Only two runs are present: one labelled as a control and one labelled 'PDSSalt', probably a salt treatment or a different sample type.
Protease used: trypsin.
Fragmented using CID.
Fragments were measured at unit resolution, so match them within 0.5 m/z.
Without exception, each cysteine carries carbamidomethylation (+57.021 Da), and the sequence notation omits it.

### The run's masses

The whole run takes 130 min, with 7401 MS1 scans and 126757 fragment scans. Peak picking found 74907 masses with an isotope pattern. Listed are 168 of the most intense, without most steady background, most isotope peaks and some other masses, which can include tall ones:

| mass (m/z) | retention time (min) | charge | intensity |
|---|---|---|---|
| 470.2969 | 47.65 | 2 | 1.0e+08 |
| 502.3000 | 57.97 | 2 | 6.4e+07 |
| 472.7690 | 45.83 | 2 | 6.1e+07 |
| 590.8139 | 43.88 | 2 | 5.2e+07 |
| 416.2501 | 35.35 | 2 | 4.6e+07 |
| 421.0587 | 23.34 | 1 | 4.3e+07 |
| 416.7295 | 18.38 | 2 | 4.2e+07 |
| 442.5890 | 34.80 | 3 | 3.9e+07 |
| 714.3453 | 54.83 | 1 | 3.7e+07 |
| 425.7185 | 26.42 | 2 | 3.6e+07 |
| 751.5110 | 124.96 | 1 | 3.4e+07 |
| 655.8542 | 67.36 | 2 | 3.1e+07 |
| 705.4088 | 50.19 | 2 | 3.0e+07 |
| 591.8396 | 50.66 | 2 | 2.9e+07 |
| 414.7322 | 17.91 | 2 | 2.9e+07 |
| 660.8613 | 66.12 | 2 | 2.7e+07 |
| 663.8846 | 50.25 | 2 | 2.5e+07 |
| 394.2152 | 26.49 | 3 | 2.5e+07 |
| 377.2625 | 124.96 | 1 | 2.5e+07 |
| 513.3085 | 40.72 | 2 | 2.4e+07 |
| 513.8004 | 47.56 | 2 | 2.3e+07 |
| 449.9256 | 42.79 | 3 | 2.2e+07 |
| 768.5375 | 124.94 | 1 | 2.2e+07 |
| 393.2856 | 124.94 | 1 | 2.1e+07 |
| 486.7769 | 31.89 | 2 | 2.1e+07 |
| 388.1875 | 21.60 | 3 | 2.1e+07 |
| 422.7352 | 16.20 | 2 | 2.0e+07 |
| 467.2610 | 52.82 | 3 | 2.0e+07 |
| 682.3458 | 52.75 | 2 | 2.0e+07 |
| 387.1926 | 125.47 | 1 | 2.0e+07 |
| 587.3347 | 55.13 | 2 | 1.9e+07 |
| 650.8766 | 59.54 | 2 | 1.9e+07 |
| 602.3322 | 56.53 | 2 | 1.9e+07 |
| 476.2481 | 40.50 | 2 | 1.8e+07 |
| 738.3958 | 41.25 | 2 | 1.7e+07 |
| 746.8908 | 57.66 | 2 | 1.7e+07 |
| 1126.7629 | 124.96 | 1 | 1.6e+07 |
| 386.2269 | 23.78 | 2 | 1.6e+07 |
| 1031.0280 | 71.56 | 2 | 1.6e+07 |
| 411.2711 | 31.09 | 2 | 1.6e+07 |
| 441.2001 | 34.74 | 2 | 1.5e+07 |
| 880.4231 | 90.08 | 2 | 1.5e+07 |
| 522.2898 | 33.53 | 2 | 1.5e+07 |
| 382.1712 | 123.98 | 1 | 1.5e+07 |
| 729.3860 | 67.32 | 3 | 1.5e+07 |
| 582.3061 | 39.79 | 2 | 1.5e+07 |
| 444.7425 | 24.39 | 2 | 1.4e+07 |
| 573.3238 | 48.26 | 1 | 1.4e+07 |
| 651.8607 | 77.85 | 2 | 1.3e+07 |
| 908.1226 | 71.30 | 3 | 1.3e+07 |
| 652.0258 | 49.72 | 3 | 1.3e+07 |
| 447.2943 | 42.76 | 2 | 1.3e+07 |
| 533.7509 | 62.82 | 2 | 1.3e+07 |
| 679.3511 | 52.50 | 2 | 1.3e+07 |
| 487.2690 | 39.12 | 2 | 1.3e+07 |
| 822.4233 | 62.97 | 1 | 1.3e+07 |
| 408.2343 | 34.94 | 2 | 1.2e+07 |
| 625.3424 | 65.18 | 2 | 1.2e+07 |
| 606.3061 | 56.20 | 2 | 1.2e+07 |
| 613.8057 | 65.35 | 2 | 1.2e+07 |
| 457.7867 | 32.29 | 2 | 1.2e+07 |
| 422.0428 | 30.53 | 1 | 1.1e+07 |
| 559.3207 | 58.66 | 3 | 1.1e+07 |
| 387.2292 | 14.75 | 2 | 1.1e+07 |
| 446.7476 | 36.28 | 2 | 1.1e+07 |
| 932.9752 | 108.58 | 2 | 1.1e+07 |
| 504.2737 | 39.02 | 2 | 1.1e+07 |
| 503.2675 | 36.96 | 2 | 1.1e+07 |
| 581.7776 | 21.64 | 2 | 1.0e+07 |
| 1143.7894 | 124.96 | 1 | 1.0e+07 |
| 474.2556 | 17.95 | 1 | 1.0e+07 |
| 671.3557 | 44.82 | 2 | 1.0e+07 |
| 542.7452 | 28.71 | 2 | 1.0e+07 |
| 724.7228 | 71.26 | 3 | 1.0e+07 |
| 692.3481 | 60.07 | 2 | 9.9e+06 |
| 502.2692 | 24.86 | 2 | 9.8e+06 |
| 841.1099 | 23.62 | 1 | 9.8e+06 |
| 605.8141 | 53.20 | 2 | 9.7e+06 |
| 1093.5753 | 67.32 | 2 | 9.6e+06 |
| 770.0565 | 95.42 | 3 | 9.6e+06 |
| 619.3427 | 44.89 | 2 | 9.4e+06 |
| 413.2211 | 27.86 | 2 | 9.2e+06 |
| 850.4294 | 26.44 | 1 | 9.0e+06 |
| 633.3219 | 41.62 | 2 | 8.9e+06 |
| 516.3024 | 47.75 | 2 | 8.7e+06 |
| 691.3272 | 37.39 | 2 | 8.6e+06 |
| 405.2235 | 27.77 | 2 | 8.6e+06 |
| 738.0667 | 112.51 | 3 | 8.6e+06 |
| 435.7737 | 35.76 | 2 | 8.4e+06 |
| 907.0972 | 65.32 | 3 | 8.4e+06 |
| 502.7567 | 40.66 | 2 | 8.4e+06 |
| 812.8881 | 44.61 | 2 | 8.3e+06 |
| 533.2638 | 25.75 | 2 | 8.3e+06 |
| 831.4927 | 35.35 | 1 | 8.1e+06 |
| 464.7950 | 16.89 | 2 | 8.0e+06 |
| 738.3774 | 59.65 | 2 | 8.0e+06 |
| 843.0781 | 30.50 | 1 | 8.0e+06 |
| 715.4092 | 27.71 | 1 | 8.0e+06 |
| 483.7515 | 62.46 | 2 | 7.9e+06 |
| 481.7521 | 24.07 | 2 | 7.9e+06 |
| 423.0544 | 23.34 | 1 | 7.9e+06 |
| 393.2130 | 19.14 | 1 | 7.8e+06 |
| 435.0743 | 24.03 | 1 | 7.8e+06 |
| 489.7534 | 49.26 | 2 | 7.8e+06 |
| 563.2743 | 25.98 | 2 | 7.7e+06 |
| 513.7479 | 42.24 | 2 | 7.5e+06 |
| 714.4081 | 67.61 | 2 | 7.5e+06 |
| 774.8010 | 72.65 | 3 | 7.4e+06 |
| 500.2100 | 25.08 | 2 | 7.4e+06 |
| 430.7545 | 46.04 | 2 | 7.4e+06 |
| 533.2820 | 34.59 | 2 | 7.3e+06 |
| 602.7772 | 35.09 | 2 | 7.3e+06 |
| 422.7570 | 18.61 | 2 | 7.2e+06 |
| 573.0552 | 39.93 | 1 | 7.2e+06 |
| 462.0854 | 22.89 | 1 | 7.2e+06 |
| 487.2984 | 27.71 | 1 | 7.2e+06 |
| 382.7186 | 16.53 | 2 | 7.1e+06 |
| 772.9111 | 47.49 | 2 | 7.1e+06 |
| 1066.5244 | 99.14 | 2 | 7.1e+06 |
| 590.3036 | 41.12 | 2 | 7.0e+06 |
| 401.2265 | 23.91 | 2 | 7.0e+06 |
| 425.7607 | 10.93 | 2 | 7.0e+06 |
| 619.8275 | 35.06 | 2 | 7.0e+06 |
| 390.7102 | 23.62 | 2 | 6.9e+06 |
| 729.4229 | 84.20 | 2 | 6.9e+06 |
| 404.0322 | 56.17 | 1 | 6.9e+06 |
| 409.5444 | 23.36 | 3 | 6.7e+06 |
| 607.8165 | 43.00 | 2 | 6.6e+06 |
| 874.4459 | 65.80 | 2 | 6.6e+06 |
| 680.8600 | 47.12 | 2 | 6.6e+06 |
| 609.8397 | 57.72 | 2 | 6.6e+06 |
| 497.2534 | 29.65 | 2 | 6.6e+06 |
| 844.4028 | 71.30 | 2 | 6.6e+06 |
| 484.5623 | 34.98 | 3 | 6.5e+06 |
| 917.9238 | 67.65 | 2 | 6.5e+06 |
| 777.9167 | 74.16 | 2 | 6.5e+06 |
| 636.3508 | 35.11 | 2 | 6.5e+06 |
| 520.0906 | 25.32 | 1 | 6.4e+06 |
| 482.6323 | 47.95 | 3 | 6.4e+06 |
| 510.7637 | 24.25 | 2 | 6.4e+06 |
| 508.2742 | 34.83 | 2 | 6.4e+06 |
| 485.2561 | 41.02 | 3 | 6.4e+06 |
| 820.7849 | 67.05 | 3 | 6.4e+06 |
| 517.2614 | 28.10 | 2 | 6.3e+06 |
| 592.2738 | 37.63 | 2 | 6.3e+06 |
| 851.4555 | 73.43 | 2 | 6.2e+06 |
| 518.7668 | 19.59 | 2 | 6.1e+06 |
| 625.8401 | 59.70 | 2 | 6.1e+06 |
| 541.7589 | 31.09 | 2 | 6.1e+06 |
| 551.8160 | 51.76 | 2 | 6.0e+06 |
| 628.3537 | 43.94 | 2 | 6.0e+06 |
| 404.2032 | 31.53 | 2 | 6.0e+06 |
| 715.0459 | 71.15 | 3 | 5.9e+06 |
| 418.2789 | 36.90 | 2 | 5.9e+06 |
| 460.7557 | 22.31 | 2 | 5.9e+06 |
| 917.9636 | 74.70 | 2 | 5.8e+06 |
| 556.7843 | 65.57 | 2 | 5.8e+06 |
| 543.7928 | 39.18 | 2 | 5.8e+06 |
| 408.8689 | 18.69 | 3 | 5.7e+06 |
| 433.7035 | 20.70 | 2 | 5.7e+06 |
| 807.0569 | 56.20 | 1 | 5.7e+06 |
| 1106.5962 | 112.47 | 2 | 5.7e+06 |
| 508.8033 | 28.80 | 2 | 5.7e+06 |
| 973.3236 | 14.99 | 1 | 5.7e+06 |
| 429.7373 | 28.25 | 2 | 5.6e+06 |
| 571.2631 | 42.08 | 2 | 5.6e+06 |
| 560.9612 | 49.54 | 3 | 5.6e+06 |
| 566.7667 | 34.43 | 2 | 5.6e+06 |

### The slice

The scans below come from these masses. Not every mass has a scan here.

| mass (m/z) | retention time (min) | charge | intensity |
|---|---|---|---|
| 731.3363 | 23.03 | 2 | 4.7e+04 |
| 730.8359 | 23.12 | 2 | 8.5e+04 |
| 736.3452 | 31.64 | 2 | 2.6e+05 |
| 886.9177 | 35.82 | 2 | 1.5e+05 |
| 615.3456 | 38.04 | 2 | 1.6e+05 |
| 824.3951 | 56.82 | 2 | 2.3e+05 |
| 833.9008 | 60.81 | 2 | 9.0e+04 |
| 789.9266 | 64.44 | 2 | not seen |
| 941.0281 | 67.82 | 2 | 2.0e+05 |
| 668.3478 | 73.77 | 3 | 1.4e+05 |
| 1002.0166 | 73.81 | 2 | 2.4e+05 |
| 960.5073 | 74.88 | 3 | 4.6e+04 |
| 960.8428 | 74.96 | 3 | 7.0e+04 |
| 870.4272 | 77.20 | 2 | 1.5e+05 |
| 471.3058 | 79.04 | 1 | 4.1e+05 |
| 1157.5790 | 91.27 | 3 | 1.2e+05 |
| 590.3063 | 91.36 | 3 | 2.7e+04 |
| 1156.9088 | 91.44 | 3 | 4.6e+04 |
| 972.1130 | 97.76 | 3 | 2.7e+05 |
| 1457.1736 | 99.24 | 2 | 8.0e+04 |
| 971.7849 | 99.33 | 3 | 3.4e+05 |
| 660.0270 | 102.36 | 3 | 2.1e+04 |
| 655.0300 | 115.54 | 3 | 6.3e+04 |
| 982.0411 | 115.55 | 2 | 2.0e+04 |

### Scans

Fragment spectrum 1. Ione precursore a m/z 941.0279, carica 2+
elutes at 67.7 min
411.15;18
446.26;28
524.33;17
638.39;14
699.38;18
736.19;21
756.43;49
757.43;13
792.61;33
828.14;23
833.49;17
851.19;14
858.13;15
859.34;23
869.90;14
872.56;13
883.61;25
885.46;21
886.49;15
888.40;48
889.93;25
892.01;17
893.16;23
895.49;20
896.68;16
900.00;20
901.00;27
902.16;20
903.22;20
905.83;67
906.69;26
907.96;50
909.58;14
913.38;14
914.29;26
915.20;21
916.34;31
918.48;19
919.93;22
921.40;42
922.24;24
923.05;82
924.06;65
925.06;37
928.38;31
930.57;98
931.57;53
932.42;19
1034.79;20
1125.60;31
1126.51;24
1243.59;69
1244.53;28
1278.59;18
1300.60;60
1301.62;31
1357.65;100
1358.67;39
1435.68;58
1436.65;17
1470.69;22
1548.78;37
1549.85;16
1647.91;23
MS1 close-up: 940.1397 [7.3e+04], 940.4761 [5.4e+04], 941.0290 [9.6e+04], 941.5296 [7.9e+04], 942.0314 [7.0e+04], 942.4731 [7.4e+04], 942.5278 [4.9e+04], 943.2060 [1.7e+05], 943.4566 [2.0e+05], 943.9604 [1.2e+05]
Peptide candidates:
* IIALLGGPCTEGPGVIVSK (confident)
Peaks accounted for: 411.15 is b4; 446.26 is y4; 524.33 is b5; 638.39 is b7; 699.38 is y7; 756.43 is y8; 757.43 is y8 13C; 792.61 is y16^2+; 828.14 is y17^2+; 885.46 is y9; 886.49 is y9 13C; 895.49 is b9; 1125.60 is b11; 1126.51 is b11 13C; 1243.59 is y12; 1244.53 is y12 13C; 1300.60 is y13; 1301.62 is y13 13C; 1357.65 is y14; 1358.67 is y14 13C; 1435.68 is b15; 1436.65 is b15 13C; 1470.69 is y15; 1548.78 is b16; 1549.85 is b16 13C; 1647.91 is b17

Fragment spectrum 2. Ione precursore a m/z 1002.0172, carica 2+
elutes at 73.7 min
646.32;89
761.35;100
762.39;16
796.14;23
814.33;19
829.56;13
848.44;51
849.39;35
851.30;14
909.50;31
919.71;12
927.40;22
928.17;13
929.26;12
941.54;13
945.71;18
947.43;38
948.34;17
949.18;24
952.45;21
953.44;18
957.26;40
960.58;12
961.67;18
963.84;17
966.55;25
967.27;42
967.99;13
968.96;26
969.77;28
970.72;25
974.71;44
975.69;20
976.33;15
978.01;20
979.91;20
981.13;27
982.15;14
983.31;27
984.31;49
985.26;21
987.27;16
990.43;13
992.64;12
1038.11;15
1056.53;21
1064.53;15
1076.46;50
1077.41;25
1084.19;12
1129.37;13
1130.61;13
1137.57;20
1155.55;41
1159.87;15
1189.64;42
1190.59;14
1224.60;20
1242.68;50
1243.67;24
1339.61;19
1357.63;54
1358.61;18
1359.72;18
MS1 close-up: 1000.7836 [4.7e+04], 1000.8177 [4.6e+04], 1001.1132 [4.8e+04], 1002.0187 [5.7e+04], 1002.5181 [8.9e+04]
Peptide candidates:
* SADVLSAGLLEVSDPSLSSR (fairly confident)
Peaks accounted for: 646.32 is y6; 761.35 is y7; 762.39 is y7 13C; 814.33 is b9; 848.44 is y8; 849.39 is y8 13C; 909.50 is b10-18; 927.40 is b10; 947.43 is y9; 948.34 is y9 13C; 1056.53 is b11; 1076.46 is y10; 1077.41 is y10 13C; 1137.57 is b12-18; 1155.55 is b12; 1189.64 is y11; 1190.59 is y11 13C; 1224.60 is b13-18; 1242.68 is b13; 1243.67 is b13 13C; 1339.61 is b14-18; 1357.63 is b14; 1358.61 is b14 13C; 1359.72 is y13

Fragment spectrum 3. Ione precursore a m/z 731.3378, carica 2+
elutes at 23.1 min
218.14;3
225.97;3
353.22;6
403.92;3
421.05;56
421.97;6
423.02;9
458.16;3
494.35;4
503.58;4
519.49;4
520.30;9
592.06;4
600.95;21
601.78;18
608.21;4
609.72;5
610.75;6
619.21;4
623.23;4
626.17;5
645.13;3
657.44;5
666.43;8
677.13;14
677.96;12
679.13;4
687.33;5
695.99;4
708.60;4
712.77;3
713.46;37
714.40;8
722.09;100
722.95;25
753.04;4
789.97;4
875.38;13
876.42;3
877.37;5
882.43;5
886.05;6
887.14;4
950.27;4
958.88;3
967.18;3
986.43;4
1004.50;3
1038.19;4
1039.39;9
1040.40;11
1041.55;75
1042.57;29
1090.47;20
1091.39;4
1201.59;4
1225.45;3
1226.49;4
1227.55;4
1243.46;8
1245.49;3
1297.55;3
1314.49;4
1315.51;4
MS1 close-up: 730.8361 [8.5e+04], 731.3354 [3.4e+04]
Peptide candidates:
* EIQSQHDEFEAK as its M+1 isotope (confident)
Peaks accounted for: 218.14 is y2; 353.22 is b3-18; 458.16 is b4; 494.35 is y4; 600.95 is y10-18^2+; 609.72 is y10^2+; 623.23 is y5; 666.43 is y11^2+; 722.09 is precursor-18^2+; 875.38 is y7; 876.42 is y7 13C; 950.27 is b8-17; 986.43 is y8-17; 1090.47 is y9; 1091.39 is y9 13C; 1201.59 is y10-17; 1225.45 is b10-18; 1226.49 is b10-17; 1227.55 is b10-17 13C; 1243.46 is b10; 1297.55 is b11-17

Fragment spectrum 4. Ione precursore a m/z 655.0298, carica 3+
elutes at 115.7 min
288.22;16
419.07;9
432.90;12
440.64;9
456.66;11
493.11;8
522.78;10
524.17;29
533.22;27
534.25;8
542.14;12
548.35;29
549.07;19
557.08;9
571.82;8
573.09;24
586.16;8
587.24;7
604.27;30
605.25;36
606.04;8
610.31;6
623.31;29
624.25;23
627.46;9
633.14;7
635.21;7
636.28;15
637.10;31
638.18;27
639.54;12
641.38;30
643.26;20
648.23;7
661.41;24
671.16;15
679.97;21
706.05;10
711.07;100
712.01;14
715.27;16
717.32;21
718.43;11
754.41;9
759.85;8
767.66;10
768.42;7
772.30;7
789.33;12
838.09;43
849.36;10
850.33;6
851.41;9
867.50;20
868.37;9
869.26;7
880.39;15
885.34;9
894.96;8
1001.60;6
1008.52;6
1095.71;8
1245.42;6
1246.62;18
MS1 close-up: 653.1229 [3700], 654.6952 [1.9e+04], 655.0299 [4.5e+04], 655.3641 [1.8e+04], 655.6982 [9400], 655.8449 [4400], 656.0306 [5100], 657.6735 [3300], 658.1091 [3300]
Peptide candidates:
* EDIAIVLISQYIANMIR as its M+1 isotope (confident)
Peaks accounted for: 288.22 is y2; 419.07 is y3; 440.64 is y7^2+; 524.17 is b5-18; 533.22 is y4; 534.25 is y4 13C; 542.14 is b5; 548.35 is y9^2+; 604.27 is y5; 605.25 is y10^2+; 623.31 is b6-18 or b11^2+; 641.38 is b6; 661.41 is y11^2+; 679.97 is b12^2+; 711.07 is y12^2+; 715.27 is b13^2+; 717.32 is y6; 718.43 is y6 13C; 754.41 is b7; 767.66 is y13^2+; 772.30 is b14^2+; 838.09 is b15^2+; 867.50 is b8; 868.37 is b8 13C; 880.39 is y7; 894.96 is b16^2+; 1008.52 is y8

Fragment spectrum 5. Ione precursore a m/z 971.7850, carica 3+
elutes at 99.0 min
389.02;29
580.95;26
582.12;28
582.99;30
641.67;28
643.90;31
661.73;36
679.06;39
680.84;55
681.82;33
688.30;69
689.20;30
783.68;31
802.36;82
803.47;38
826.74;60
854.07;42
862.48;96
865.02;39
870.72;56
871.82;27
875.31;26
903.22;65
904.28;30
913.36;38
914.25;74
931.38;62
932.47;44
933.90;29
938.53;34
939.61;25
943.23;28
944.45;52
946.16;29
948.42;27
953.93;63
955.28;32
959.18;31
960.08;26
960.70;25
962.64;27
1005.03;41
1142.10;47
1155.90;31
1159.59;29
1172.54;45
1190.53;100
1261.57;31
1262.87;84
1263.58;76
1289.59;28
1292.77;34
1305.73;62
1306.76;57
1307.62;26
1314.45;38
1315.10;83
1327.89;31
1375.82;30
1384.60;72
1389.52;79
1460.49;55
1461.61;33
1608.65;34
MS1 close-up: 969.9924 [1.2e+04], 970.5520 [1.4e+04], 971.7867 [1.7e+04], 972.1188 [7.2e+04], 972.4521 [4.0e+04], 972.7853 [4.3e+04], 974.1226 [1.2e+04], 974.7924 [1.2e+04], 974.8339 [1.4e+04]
Peptide candidates:
* GVEPSEFEDTVAQAFFDLENGNQELK (fairly confident)
* GLEPSEFEDSVAQAFFDLENGNQELK (doubtful)
The evidence is split between these peptides.
Fragments explained for the leading candidate: 389.02 is y3; 688.30 is y6; 689.20 is y6 13C; 802.36 is y7; 803.47 is y7 13C; 826.74 is y14^2+; 862.48 is y15^2+; 875.31 is b8; 931.38 is y8; 932.47 is y8 13C; 962.64 is y17^2+; 1142.10 is b21^2+; 1159.59 is y10; 1190.53 is b11; 1261.57 is b12; 1262.87 is b23^2+; 1289.59 is y11-17; 1315.10 is y23^2+; 1327.89 is b24^2+; 1384.60 is b25^2+; 1389.52 is b13

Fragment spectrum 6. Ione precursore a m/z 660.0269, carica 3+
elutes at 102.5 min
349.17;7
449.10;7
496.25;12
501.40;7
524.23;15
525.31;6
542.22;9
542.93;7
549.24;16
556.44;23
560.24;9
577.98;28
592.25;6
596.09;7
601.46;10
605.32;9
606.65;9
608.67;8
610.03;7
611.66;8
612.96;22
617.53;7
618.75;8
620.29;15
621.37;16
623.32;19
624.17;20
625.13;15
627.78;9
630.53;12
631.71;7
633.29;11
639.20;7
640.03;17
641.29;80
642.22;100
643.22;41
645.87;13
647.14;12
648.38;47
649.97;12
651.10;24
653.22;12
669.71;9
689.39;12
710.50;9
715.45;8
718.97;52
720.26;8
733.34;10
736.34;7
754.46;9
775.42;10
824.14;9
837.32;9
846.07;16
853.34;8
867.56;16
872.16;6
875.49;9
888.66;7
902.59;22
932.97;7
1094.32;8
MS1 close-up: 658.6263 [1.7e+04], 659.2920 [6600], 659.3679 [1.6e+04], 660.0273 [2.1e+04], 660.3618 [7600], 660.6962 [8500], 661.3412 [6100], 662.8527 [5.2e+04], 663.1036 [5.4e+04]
Peptide candidates:
* EDIAIVLISQYIANM[Oxidation]IR (confident)
Peaks accounted for: 524.23 is b5-18; 525.31 is b5-18 13C; 542.22 is b5; 549.24 is y4; 556.44 is y9^2+; 612.96 is y10^2+; 620.29 is y5; 623.32 is b11^2+ or b6-18; 641.29 is b6; 669.71 is y11^2+; 715.45 is b13^2+ or y6-18; 718.97 is y12^2+; 733.34 is y6; 736.34 is b7-18; 754.46 is b7; 775.42 is y13^2+; 846.07 is b15^2+; 867.56 is b8 or y15^2+; 902.59 is b16^2+

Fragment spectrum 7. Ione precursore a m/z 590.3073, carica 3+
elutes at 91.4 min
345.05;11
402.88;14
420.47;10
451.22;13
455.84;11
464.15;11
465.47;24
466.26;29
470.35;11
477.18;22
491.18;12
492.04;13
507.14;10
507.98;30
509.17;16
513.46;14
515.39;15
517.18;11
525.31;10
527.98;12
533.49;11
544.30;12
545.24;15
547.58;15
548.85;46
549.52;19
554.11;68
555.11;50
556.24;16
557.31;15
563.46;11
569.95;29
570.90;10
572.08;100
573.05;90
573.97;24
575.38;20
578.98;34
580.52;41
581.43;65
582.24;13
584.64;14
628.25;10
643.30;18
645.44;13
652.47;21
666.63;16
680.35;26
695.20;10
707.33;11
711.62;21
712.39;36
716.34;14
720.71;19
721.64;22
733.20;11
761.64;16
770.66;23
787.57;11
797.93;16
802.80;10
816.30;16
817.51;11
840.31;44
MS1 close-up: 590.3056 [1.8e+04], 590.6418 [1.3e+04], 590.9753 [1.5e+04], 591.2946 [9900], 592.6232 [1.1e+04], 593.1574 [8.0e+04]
Peptide candidates:
* DNVFVQLICTIQYR (confident)
Peaks accounted for: 465.47 is b8^2+; 466.26 is y3; 477.18 is y7^2+; 545.24 is b9^2+; 575.38 is b5; 652.47 is b11^2+; 680.35 is y5; 716.34 is b12^2+; 770.66 is y12^2+; 797.93 is b13^2+; 816.30 is b7; 840.31 is y6

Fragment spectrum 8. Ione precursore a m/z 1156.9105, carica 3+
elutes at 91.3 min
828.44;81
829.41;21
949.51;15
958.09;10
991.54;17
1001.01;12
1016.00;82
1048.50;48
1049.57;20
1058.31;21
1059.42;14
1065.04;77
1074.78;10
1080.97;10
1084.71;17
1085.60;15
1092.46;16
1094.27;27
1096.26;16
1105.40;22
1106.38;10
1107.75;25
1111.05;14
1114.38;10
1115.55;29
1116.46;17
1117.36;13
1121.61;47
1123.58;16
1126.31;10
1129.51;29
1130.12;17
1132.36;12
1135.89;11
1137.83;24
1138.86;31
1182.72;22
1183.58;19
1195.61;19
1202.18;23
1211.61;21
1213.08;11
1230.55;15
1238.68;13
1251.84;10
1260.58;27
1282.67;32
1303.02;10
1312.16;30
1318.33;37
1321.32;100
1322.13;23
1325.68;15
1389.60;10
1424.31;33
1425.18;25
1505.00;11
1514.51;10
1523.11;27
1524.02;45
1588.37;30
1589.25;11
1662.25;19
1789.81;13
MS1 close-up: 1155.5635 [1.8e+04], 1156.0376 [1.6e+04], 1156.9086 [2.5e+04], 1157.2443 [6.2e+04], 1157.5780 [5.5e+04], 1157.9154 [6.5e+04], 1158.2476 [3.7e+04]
Peptide candidates:
* FEFPTPDDRPGPPIISFSDASFGYPGGPILFK (confident)
Peaks accounted for: 828.44 is y8; 829.41 is y8 13C; 991.54 is y9; 1001.01 is b18^2+; 1016.00 is y29^3+; 1048.50 is y10; 1049.57 is y10 13C; 1065.04 is y30^3+; 1094.27 is b20^2+; 1105.40 is b9; 1106.38 is b9 13C; 1182.72 is y23^2+; 1195.61 is y11; 1202.18 is b22-18^2+; 1230.55 is b23-18^2+; 1260.58 is y24^2+; 1282.67 is y12; 1312.16 is b24-18^2+; 1318.33 is y25^2+; 1321.32 is b24^2+; 1424.31 is y27^2+; 1588.37 is b30^2+; 1662.25 is b31^2+; 1789.81 is y17

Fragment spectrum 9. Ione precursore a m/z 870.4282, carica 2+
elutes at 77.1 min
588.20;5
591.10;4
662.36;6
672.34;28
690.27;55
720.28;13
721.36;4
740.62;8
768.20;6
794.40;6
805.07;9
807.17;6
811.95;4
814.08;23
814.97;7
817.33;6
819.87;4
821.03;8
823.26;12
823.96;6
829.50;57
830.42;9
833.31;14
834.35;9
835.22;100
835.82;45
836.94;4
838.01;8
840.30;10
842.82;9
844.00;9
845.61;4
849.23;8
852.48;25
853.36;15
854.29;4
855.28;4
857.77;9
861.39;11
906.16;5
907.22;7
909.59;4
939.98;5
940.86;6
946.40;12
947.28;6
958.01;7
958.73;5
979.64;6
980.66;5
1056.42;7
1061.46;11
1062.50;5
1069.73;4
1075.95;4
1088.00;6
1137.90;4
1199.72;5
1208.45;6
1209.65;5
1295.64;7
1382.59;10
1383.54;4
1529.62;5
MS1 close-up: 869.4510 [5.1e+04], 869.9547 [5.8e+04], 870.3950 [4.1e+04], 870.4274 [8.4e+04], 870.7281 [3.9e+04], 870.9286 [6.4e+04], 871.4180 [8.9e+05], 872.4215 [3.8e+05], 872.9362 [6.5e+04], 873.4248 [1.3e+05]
Peptide candidates:
* IPFSSFDILSDDEVR (fairly confident)
Peaks accounted for: 720.28 is y6; 721.36 is y6 13C; 794.40 is b7; 805.07 is y14-18^2+; 814.08 is y14^2+; 833.31 is y7; 834.35 is y7 13C; 861.39 is precursor-18^2+; 946.40 is y8; 947.28 is y8 13C; 1061.46 is y9; 1062.50 is y9 13C; 1208.45 is y10; 1209.65 is y10 13C; 1295.64 is y11; 1382.59 is y12; 1383.54 is y12 13C; 1529.62 is y13

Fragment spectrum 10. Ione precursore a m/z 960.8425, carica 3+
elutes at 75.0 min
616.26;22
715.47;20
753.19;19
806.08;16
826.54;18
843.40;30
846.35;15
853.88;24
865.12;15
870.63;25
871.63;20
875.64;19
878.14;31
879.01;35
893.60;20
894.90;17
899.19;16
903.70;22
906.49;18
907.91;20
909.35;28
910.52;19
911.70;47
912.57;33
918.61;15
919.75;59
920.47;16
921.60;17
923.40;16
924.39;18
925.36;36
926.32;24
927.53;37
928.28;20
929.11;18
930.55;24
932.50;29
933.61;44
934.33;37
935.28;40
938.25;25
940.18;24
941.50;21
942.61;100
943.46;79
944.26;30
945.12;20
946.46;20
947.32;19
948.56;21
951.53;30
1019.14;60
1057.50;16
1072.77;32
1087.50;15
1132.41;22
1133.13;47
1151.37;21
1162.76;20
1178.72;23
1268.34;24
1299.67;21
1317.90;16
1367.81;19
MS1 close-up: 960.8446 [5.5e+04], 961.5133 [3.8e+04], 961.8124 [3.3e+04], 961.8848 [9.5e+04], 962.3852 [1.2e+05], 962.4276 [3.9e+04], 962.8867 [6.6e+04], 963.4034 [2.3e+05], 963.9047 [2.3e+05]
Peptide candidates:
* IVAIQYGTGAISGYVSQDNVQVGDVVVK as its M+1 isotope (fairly confident)
Peaks accounted for: 616.26 is y6; 715.47 is y7; 843.40 is y8; 942.61 is y9; 1019.14 is b20^2+; 1268.34 is b25^2+; 1299.67 is y12; 1317.90 is b26^2+

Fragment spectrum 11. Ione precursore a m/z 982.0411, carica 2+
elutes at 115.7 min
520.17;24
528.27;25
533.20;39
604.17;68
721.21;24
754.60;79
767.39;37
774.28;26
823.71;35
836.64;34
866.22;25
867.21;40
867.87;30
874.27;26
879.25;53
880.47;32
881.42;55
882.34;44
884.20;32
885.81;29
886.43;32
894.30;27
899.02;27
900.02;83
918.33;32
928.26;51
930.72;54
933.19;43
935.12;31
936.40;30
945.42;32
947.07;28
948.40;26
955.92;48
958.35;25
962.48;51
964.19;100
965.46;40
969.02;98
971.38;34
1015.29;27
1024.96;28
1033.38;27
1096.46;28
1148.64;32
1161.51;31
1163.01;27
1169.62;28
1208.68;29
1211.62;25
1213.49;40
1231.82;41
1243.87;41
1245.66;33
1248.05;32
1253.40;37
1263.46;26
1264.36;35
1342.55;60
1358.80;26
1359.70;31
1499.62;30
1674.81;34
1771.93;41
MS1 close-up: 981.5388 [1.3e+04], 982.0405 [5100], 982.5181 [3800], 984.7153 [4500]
Peptide candidates:
* EDIAIVLISQYIANMIR as its M+1 isotope (tentative)
* DDIAIILLSQYIANMIR as its M+1 isotope (doubtful)
The evidence is split between these peptides.
Fragments explained for the leading candidate: 533.20 is y4; 604.17 is y5; 767.39 is y13^2+; 1208.68 is y10; 1245.66 is b11; 1358.80 is b12; 1674.81 is b15

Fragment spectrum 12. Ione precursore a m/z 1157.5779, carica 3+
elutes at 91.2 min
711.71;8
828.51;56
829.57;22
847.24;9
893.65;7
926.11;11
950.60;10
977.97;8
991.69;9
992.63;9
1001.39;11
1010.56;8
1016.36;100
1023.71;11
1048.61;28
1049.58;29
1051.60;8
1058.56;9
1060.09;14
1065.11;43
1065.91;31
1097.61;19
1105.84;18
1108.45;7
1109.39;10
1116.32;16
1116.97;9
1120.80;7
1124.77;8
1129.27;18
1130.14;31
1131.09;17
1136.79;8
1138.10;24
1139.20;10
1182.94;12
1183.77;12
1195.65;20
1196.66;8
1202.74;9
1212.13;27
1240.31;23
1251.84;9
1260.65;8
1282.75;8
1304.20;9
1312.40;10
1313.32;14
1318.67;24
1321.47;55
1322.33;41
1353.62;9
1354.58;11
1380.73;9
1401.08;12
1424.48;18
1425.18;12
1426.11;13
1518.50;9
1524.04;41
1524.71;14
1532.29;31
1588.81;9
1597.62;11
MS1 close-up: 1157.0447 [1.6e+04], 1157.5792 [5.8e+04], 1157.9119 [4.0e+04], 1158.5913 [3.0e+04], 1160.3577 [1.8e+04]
Peptide candidates:
* FEFPTPDDRPGPPIISFSDASFGYPGGPILFK as its M+2 isotope (fairly confident)
Peaks accounted for: 828.51 is y8; 829.57 is y8 13C; 991.69 is y9; 1001.39 is b18^2+; 1048.61 is y10; 1049.58 is b19-18^2+; 1058.56 is b19^2+; 1065.11 is y30^3+; 1105.84 is y21^2+; 1182.94 is y23^2+; 1195.65 is y11; 1196.66 is y11 13C; 1260.65 is y24^2+; 1282.75 is y12; 1318.67 is y25^2+; 1321.47 is b24^2+; 1353.62 is y13; 1424.48 is y27^2+

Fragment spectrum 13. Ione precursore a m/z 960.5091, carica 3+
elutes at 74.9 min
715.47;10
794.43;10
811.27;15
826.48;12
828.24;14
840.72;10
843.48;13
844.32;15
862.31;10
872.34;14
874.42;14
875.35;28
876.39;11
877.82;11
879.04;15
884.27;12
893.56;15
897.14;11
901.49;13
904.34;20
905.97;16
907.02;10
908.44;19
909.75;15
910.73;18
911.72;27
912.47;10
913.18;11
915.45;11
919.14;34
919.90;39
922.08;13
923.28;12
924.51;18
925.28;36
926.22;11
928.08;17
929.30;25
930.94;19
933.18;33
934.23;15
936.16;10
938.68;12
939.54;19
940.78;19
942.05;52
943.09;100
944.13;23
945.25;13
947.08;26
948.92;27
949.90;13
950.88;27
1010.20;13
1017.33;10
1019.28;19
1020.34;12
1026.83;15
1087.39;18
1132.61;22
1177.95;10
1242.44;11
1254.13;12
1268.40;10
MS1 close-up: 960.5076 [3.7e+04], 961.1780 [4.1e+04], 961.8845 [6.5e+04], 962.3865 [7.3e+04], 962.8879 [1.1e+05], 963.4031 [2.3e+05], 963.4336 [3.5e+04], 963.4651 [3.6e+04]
Peptide candidates:
* IVAIQYGTGAISGYVSQDNVQVGDVVVK (tentative)
Peaks accounted for: 715.47 is y7; 843.48 is y8; 897.14 is y17^2+; 1019.28 is b20^2+; 1132.61 is b22^2+; 1268.40 is b25^2+

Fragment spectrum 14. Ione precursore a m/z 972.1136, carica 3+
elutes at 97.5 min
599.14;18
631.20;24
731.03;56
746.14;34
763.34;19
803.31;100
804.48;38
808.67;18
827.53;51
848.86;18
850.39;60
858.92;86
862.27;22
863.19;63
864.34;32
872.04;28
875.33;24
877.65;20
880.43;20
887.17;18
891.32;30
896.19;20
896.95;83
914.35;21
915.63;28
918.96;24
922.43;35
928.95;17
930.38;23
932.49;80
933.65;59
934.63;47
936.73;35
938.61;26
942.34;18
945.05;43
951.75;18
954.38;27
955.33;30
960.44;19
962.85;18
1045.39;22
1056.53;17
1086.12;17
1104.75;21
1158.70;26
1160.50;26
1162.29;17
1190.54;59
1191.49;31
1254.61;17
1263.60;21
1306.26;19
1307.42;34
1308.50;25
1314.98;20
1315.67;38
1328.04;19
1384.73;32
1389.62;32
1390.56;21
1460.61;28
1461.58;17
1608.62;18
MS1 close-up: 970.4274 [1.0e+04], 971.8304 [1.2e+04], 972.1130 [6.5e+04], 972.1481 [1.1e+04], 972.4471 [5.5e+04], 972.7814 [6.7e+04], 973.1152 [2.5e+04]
Against scan 5, the neutral mass is about 0.99 Da heavier. Recurring here: that scan's b8, b11, b13, b24^2+, b25^2+, y17^2+ and y23^2+.
Peptide candidates:
* GVEPSEFEDTVAQAFFDLEN[Deamidated]GNQELK (leaning)
* GVEPSEFEDTVAQAFFDLENGN[Deamidated]QELK (doubtful)
The peaks do not settle the modification site.
Fragments explained for the leading candidate: 599.14 is b6; 631.20 is y5; 731.03 is b14^2+; 746.14 is b7; 763.34 is y13^2+; 803.31 is y7; 827.53 is y14^2+; 863.19 is y15^2+; 875.33 is b8; 914.35 is y8-18; 932.49 is y8; 933.65 is y8 13C; 962.85 is y17^2+; 1045.39 is y9; 1056.53 is b19^2+; 1158.70 is y20^2+; 1160.50 is y10; 1190.54 is b11; 1191.49 is b11 13C; 1254.61 is b23-18^2+; 1263.60 is b23^2+; 1306.26 is y23-18^2+; 1307.42 is y11; 1308.50 is y11 13C; 1314.98 is y23^2+; 1328.04 is b24^2+; 1384.73 is b25^2+; 1389.62 is b13; 1390.56 is b13 13C; 1460.61 is b14; 1461.58 is b14 13C

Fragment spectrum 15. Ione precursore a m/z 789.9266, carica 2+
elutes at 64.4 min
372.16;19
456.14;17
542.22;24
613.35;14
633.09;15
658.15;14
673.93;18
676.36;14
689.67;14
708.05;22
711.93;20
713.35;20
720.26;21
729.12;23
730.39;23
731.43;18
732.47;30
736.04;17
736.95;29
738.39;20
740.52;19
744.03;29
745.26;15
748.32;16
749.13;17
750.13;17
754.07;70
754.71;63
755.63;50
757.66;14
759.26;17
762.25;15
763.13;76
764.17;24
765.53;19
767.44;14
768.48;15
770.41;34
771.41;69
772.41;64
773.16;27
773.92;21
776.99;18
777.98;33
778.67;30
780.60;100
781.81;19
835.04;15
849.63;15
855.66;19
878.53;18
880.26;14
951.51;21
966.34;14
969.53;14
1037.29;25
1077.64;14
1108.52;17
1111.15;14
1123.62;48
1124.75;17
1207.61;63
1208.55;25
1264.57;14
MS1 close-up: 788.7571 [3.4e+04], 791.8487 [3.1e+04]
Peptide candidates:
* [Acetyl]-ASAALPEAAAAAAVQPK (fairly confident)
Peaks accounted for: 372.16 is y3; 456.14 is b5; 542.22 is y5; 613.35 is y6; 738.39 is y8-17; 780.60 is precursor-18^2+; 966.34 is b11; 1108.52 is b13; 1123.62 is y12; 1124.75 is y12 13C; 1207.61 is b14; 1208.55 is b14 13C

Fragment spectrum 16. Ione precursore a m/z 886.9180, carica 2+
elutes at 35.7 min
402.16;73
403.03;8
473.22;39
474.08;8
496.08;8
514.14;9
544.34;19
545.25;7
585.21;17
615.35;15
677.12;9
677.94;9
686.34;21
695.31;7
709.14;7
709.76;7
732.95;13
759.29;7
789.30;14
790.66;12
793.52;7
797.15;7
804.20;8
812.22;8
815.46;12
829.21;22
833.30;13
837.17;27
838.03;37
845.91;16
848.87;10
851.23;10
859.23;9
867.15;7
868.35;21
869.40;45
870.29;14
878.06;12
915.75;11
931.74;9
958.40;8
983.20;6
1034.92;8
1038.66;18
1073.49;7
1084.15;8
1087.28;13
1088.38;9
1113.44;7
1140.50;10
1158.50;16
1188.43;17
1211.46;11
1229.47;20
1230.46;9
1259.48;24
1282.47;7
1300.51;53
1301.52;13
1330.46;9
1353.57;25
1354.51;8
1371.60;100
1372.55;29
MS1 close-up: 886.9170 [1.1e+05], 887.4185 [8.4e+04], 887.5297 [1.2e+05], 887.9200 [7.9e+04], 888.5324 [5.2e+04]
Peptide candidates:
* ASAAAAAADEEEAAAAPSAK (confident)
Peaks accounted for: 402.16 is y4; 403.03 is y4 13C; 473.22 is y5; 474.08 is y5 13C; 514.14 is b7; 544.34 is y6; 545.25 is y6 13C; 585.21 is b8; 615.35 is y7; 686.34 is y8; 815.46 is y9; 829.21 is b10; 878.06 is precursor-18^2+; 958.40 is b11; 1073.49 is y11; 1087.28 is b12; 1088.38 is b12 13C; 1140.50 is b13-18; 1158.50 is b13; 1188.43 is y12; 1211.46 is b14-18; 1229.47 is b14; 1230.46 is b14 13C; 1259.48 is y13; 1282.47 is b15-18; 1300.51 is b15; 1301.52 is b15 13C; 1330.46 is y14; 1353.57 is b16-18; 1354.51 is b16-18 13C; 1371.60 is b16; 1372.55 is b16 13C

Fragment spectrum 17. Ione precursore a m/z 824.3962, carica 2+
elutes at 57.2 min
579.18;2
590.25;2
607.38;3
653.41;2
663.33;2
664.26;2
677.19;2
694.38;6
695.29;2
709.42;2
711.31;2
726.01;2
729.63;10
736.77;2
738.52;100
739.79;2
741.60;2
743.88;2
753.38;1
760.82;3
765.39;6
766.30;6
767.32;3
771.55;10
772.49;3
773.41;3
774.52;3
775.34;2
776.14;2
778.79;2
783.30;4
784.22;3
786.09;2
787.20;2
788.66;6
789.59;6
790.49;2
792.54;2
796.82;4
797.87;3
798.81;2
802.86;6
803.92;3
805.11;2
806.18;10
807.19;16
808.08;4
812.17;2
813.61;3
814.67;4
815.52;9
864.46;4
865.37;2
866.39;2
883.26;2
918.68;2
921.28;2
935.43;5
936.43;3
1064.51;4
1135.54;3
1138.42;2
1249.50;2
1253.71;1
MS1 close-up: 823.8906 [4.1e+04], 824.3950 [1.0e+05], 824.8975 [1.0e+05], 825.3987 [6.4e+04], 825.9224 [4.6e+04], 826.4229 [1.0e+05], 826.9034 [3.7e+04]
Peptide candidates:
* TAPENAEAVADFVADK (confident)
Peaks accounted for: 579.18 is y5; 694.38 is y6; 729.63 is y14-18^2+; 738.52 is y14^2+; 765.39 is y7; 766.30 is b8-18; 815.52 is precursor-18^2+; 864.46 is y8; 935.43 is y9; 1064.51 is y10; 1135.54 is y11

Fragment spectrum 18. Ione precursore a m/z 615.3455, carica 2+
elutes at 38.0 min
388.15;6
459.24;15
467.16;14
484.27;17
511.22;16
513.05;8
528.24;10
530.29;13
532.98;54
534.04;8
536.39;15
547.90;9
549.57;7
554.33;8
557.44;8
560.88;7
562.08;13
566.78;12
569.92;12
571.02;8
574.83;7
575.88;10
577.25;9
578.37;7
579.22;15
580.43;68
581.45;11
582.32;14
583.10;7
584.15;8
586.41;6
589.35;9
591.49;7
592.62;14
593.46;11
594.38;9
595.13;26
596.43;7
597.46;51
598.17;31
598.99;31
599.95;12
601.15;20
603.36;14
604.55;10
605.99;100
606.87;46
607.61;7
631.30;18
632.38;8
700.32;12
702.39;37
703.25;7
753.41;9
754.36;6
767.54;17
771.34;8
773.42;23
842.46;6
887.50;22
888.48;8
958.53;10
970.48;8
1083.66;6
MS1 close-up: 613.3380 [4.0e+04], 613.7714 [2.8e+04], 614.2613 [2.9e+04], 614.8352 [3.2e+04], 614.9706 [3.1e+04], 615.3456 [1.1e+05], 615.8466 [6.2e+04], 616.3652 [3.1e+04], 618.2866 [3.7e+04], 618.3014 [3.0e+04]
Peptide candidates:
* ASLANAATAAQLK (confident)
Peaks accounted for: 388.15 is y3; 459.24 is y4; 511.22 is b6-17; 528.24 is b6; 530.29 is y5; 536.39 is y11^2+; 582.32 is b7-17; 605.99 is precursor-18^2+; 631.30 is y6; 632.38 is y6 13C; 700.32 is b8; 702.39 is y7; 703.25 is y7 13C; 753.41 is b9-18; 771.34 is b9; 773.42 is y8; 842.46 is b10; 887.50 is y9; 888.48 is y9 13C; 958.53 is y10; 970.48 is b11; 1083.66 is b12

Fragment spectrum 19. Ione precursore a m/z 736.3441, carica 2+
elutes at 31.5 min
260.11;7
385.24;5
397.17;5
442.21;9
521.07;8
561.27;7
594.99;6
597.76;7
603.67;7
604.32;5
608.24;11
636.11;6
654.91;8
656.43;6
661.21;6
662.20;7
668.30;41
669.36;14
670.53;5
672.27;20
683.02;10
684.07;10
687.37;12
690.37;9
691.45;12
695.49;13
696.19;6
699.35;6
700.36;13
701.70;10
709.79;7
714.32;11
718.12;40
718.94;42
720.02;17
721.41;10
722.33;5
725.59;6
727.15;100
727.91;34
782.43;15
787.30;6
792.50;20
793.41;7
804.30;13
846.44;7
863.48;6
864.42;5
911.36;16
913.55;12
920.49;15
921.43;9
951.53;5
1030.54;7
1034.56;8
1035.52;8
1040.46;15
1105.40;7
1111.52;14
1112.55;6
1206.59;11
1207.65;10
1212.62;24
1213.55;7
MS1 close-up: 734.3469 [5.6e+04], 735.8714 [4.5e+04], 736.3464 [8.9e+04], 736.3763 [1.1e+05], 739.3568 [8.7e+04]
Peptide candidates:
* MQTAEENPEGPIR (confident)
Peaks accounted for: 260.11 is b2; 385.24 is y3; 442.21 is y4; 561.27 is b5; 668.30 is y6; 669.36 is y6 13C; 672.27 is b6-18; 690.37 is b6; 727.15 is precursor-18^2+; 782.43 is y7; 787.30 is b7-17; 804.30 is b7; 911.36 is y8; 1030.54 is b9; 1040.46 is y9; 1111.52 is y10; 1112.55 is y10 13C; 1212.62 is y11; 1213.55 is y11 13C

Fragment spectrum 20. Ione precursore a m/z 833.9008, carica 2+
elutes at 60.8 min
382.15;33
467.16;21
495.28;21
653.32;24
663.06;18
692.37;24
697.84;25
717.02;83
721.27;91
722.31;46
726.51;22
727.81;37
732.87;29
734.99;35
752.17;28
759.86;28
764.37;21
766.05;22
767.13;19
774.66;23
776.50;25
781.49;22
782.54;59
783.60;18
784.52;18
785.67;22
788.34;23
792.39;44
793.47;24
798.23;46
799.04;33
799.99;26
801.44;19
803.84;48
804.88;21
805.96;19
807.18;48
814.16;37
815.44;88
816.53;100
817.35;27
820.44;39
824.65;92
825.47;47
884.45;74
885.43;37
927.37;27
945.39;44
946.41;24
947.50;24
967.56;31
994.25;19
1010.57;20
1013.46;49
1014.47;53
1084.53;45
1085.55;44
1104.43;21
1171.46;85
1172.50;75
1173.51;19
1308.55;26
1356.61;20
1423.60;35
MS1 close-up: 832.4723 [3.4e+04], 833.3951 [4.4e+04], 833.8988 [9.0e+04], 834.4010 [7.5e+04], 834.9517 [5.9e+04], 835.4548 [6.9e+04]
Peptide candidates:
* VVVDASEFGAEGFDPK (fairly confident)
* FYAISAEYPEFSNK as its M+1 isotope (doubtful)
The evidence is split between these peptides.
Fragments explained for the leading candidate: 692.37 is y6; 734.99 is y14^2+; 784.52 is y15^2+; 820.44 is y8; 824.65 is precursor-18^2+; 947.50 is a10; 967.56 is y9; 1104.43 is b11; 1308.55 is b13; 1423.60 is b14

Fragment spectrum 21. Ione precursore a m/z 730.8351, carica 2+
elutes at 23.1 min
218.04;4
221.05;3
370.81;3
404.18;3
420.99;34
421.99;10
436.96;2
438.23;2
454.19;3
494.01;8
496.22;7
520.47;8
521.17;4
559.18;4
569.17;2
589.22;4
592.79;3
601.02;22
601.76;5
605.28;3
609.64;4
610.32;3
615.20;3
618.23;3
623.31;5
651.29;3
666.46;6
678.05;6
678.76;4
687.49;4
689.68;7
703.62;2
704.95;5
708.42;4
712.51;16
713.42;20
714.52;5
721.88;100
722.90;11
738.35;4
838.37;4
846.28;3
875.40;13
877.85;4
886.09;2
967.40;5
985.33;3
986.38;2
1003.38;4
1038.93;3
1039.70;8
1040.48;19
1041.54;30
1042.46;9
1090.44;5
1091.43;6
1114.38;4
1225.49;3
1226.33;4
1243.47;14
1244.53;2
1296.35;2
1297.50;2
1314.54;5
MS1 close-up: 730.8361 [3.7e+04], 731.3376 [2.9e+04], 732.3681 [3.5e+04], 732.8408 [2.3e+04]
Peptide candidates:
* EIQSQHDEFEAK (confident)
Peaks accounted for: 218.04 is y2; 438.23 is y7^2+; 569.17 is b5-17; 601.02 is y10-18^2+; 605.28 is y5-18; 623.31 is y5; 666.46 is y11^2+; 721.88 is precursor-18^2+; 738.35 is y6; 838.37 is b7; 875.40 is y7; 967.40 is b8; 985.33 is y8-18; 1003.38 is y8; 1090.44 is y9; 1114.38 is b9; 1225.49 is b10-18; 1243.47 is b10; 1244.53 is b10 13C; 1297.50 is b11-17

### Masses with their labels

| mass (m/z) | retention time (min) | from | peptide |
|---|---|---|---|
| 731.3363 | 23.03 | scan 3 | EIQSQHDEFEAK as its M+1 isotope |
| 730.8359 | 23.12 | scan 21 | EIQSQHDEFEAK |
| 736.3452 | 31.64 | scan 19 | MQTAEENPEGPIR |
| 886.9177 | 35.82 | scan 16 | ASAAAAAADEEEAAAAPSAK |
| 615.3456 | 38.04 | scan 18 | ASLANAATAAQLK |
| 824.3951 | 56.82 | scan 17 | TAPENAEAVADFVADK |
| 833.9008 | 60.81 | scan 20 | VVVDASEFGAEGFDPK |
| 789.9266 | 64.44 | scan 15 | [Acetyl]-ASAALPEAAAAAAVQPK |
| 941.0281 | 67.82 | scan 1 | IIALLGGPCTEGPGVIVSK |
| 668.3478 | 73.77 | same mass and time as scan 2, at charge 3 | SADVLSAGLLEVSDPSLSSR |
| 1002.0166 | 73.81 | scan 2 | SADVLSAGLLEVSDPSLSSR |
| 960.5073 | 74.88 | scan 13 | IVAIQYGTGAISGYVSQDNVQVGDVVVK (uncertain) |
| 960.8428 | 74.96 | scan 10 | IVAIQYGTGAISGYVSQDNVQVGDVVVK as its M+1 isotope |
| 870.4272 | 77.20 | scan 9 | IPFSSFDILSDDEVR |
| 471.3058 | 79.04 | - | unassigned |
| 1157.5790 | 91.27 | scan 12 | FEFPTPDDRPGPPIISFSDASFGYPGGPILFK as its M+2 isotope |
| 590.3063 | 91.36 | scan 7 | DNVFVQLICTIQYR |
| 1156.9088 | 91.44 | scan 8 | FEFPTPDDRPGPPIISFSDASFGYPGGPILFK |
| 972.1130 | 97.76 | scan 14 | GVEPSEFEDTVAQAFFDLEN[Deamidated]GNQELK (site uncertain) |
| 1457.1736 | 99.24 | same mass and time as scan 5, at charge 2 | GVEPSEFEDTVAQAFFDLENGNQELK |
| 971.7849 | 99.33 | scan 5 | GVEPSEFEDTVAQAFFDLENGNQELK |
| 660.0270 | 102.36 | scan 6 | EDIAIVLISQYIANM[Oxidation]IR |
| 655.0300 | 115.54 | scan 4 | EDIAIVLISQYIANMIR as its M+1 isotope |
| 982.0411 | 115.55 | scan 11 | EDIAIVLISQYIANMIR as its M+1 isotope (uncertain) |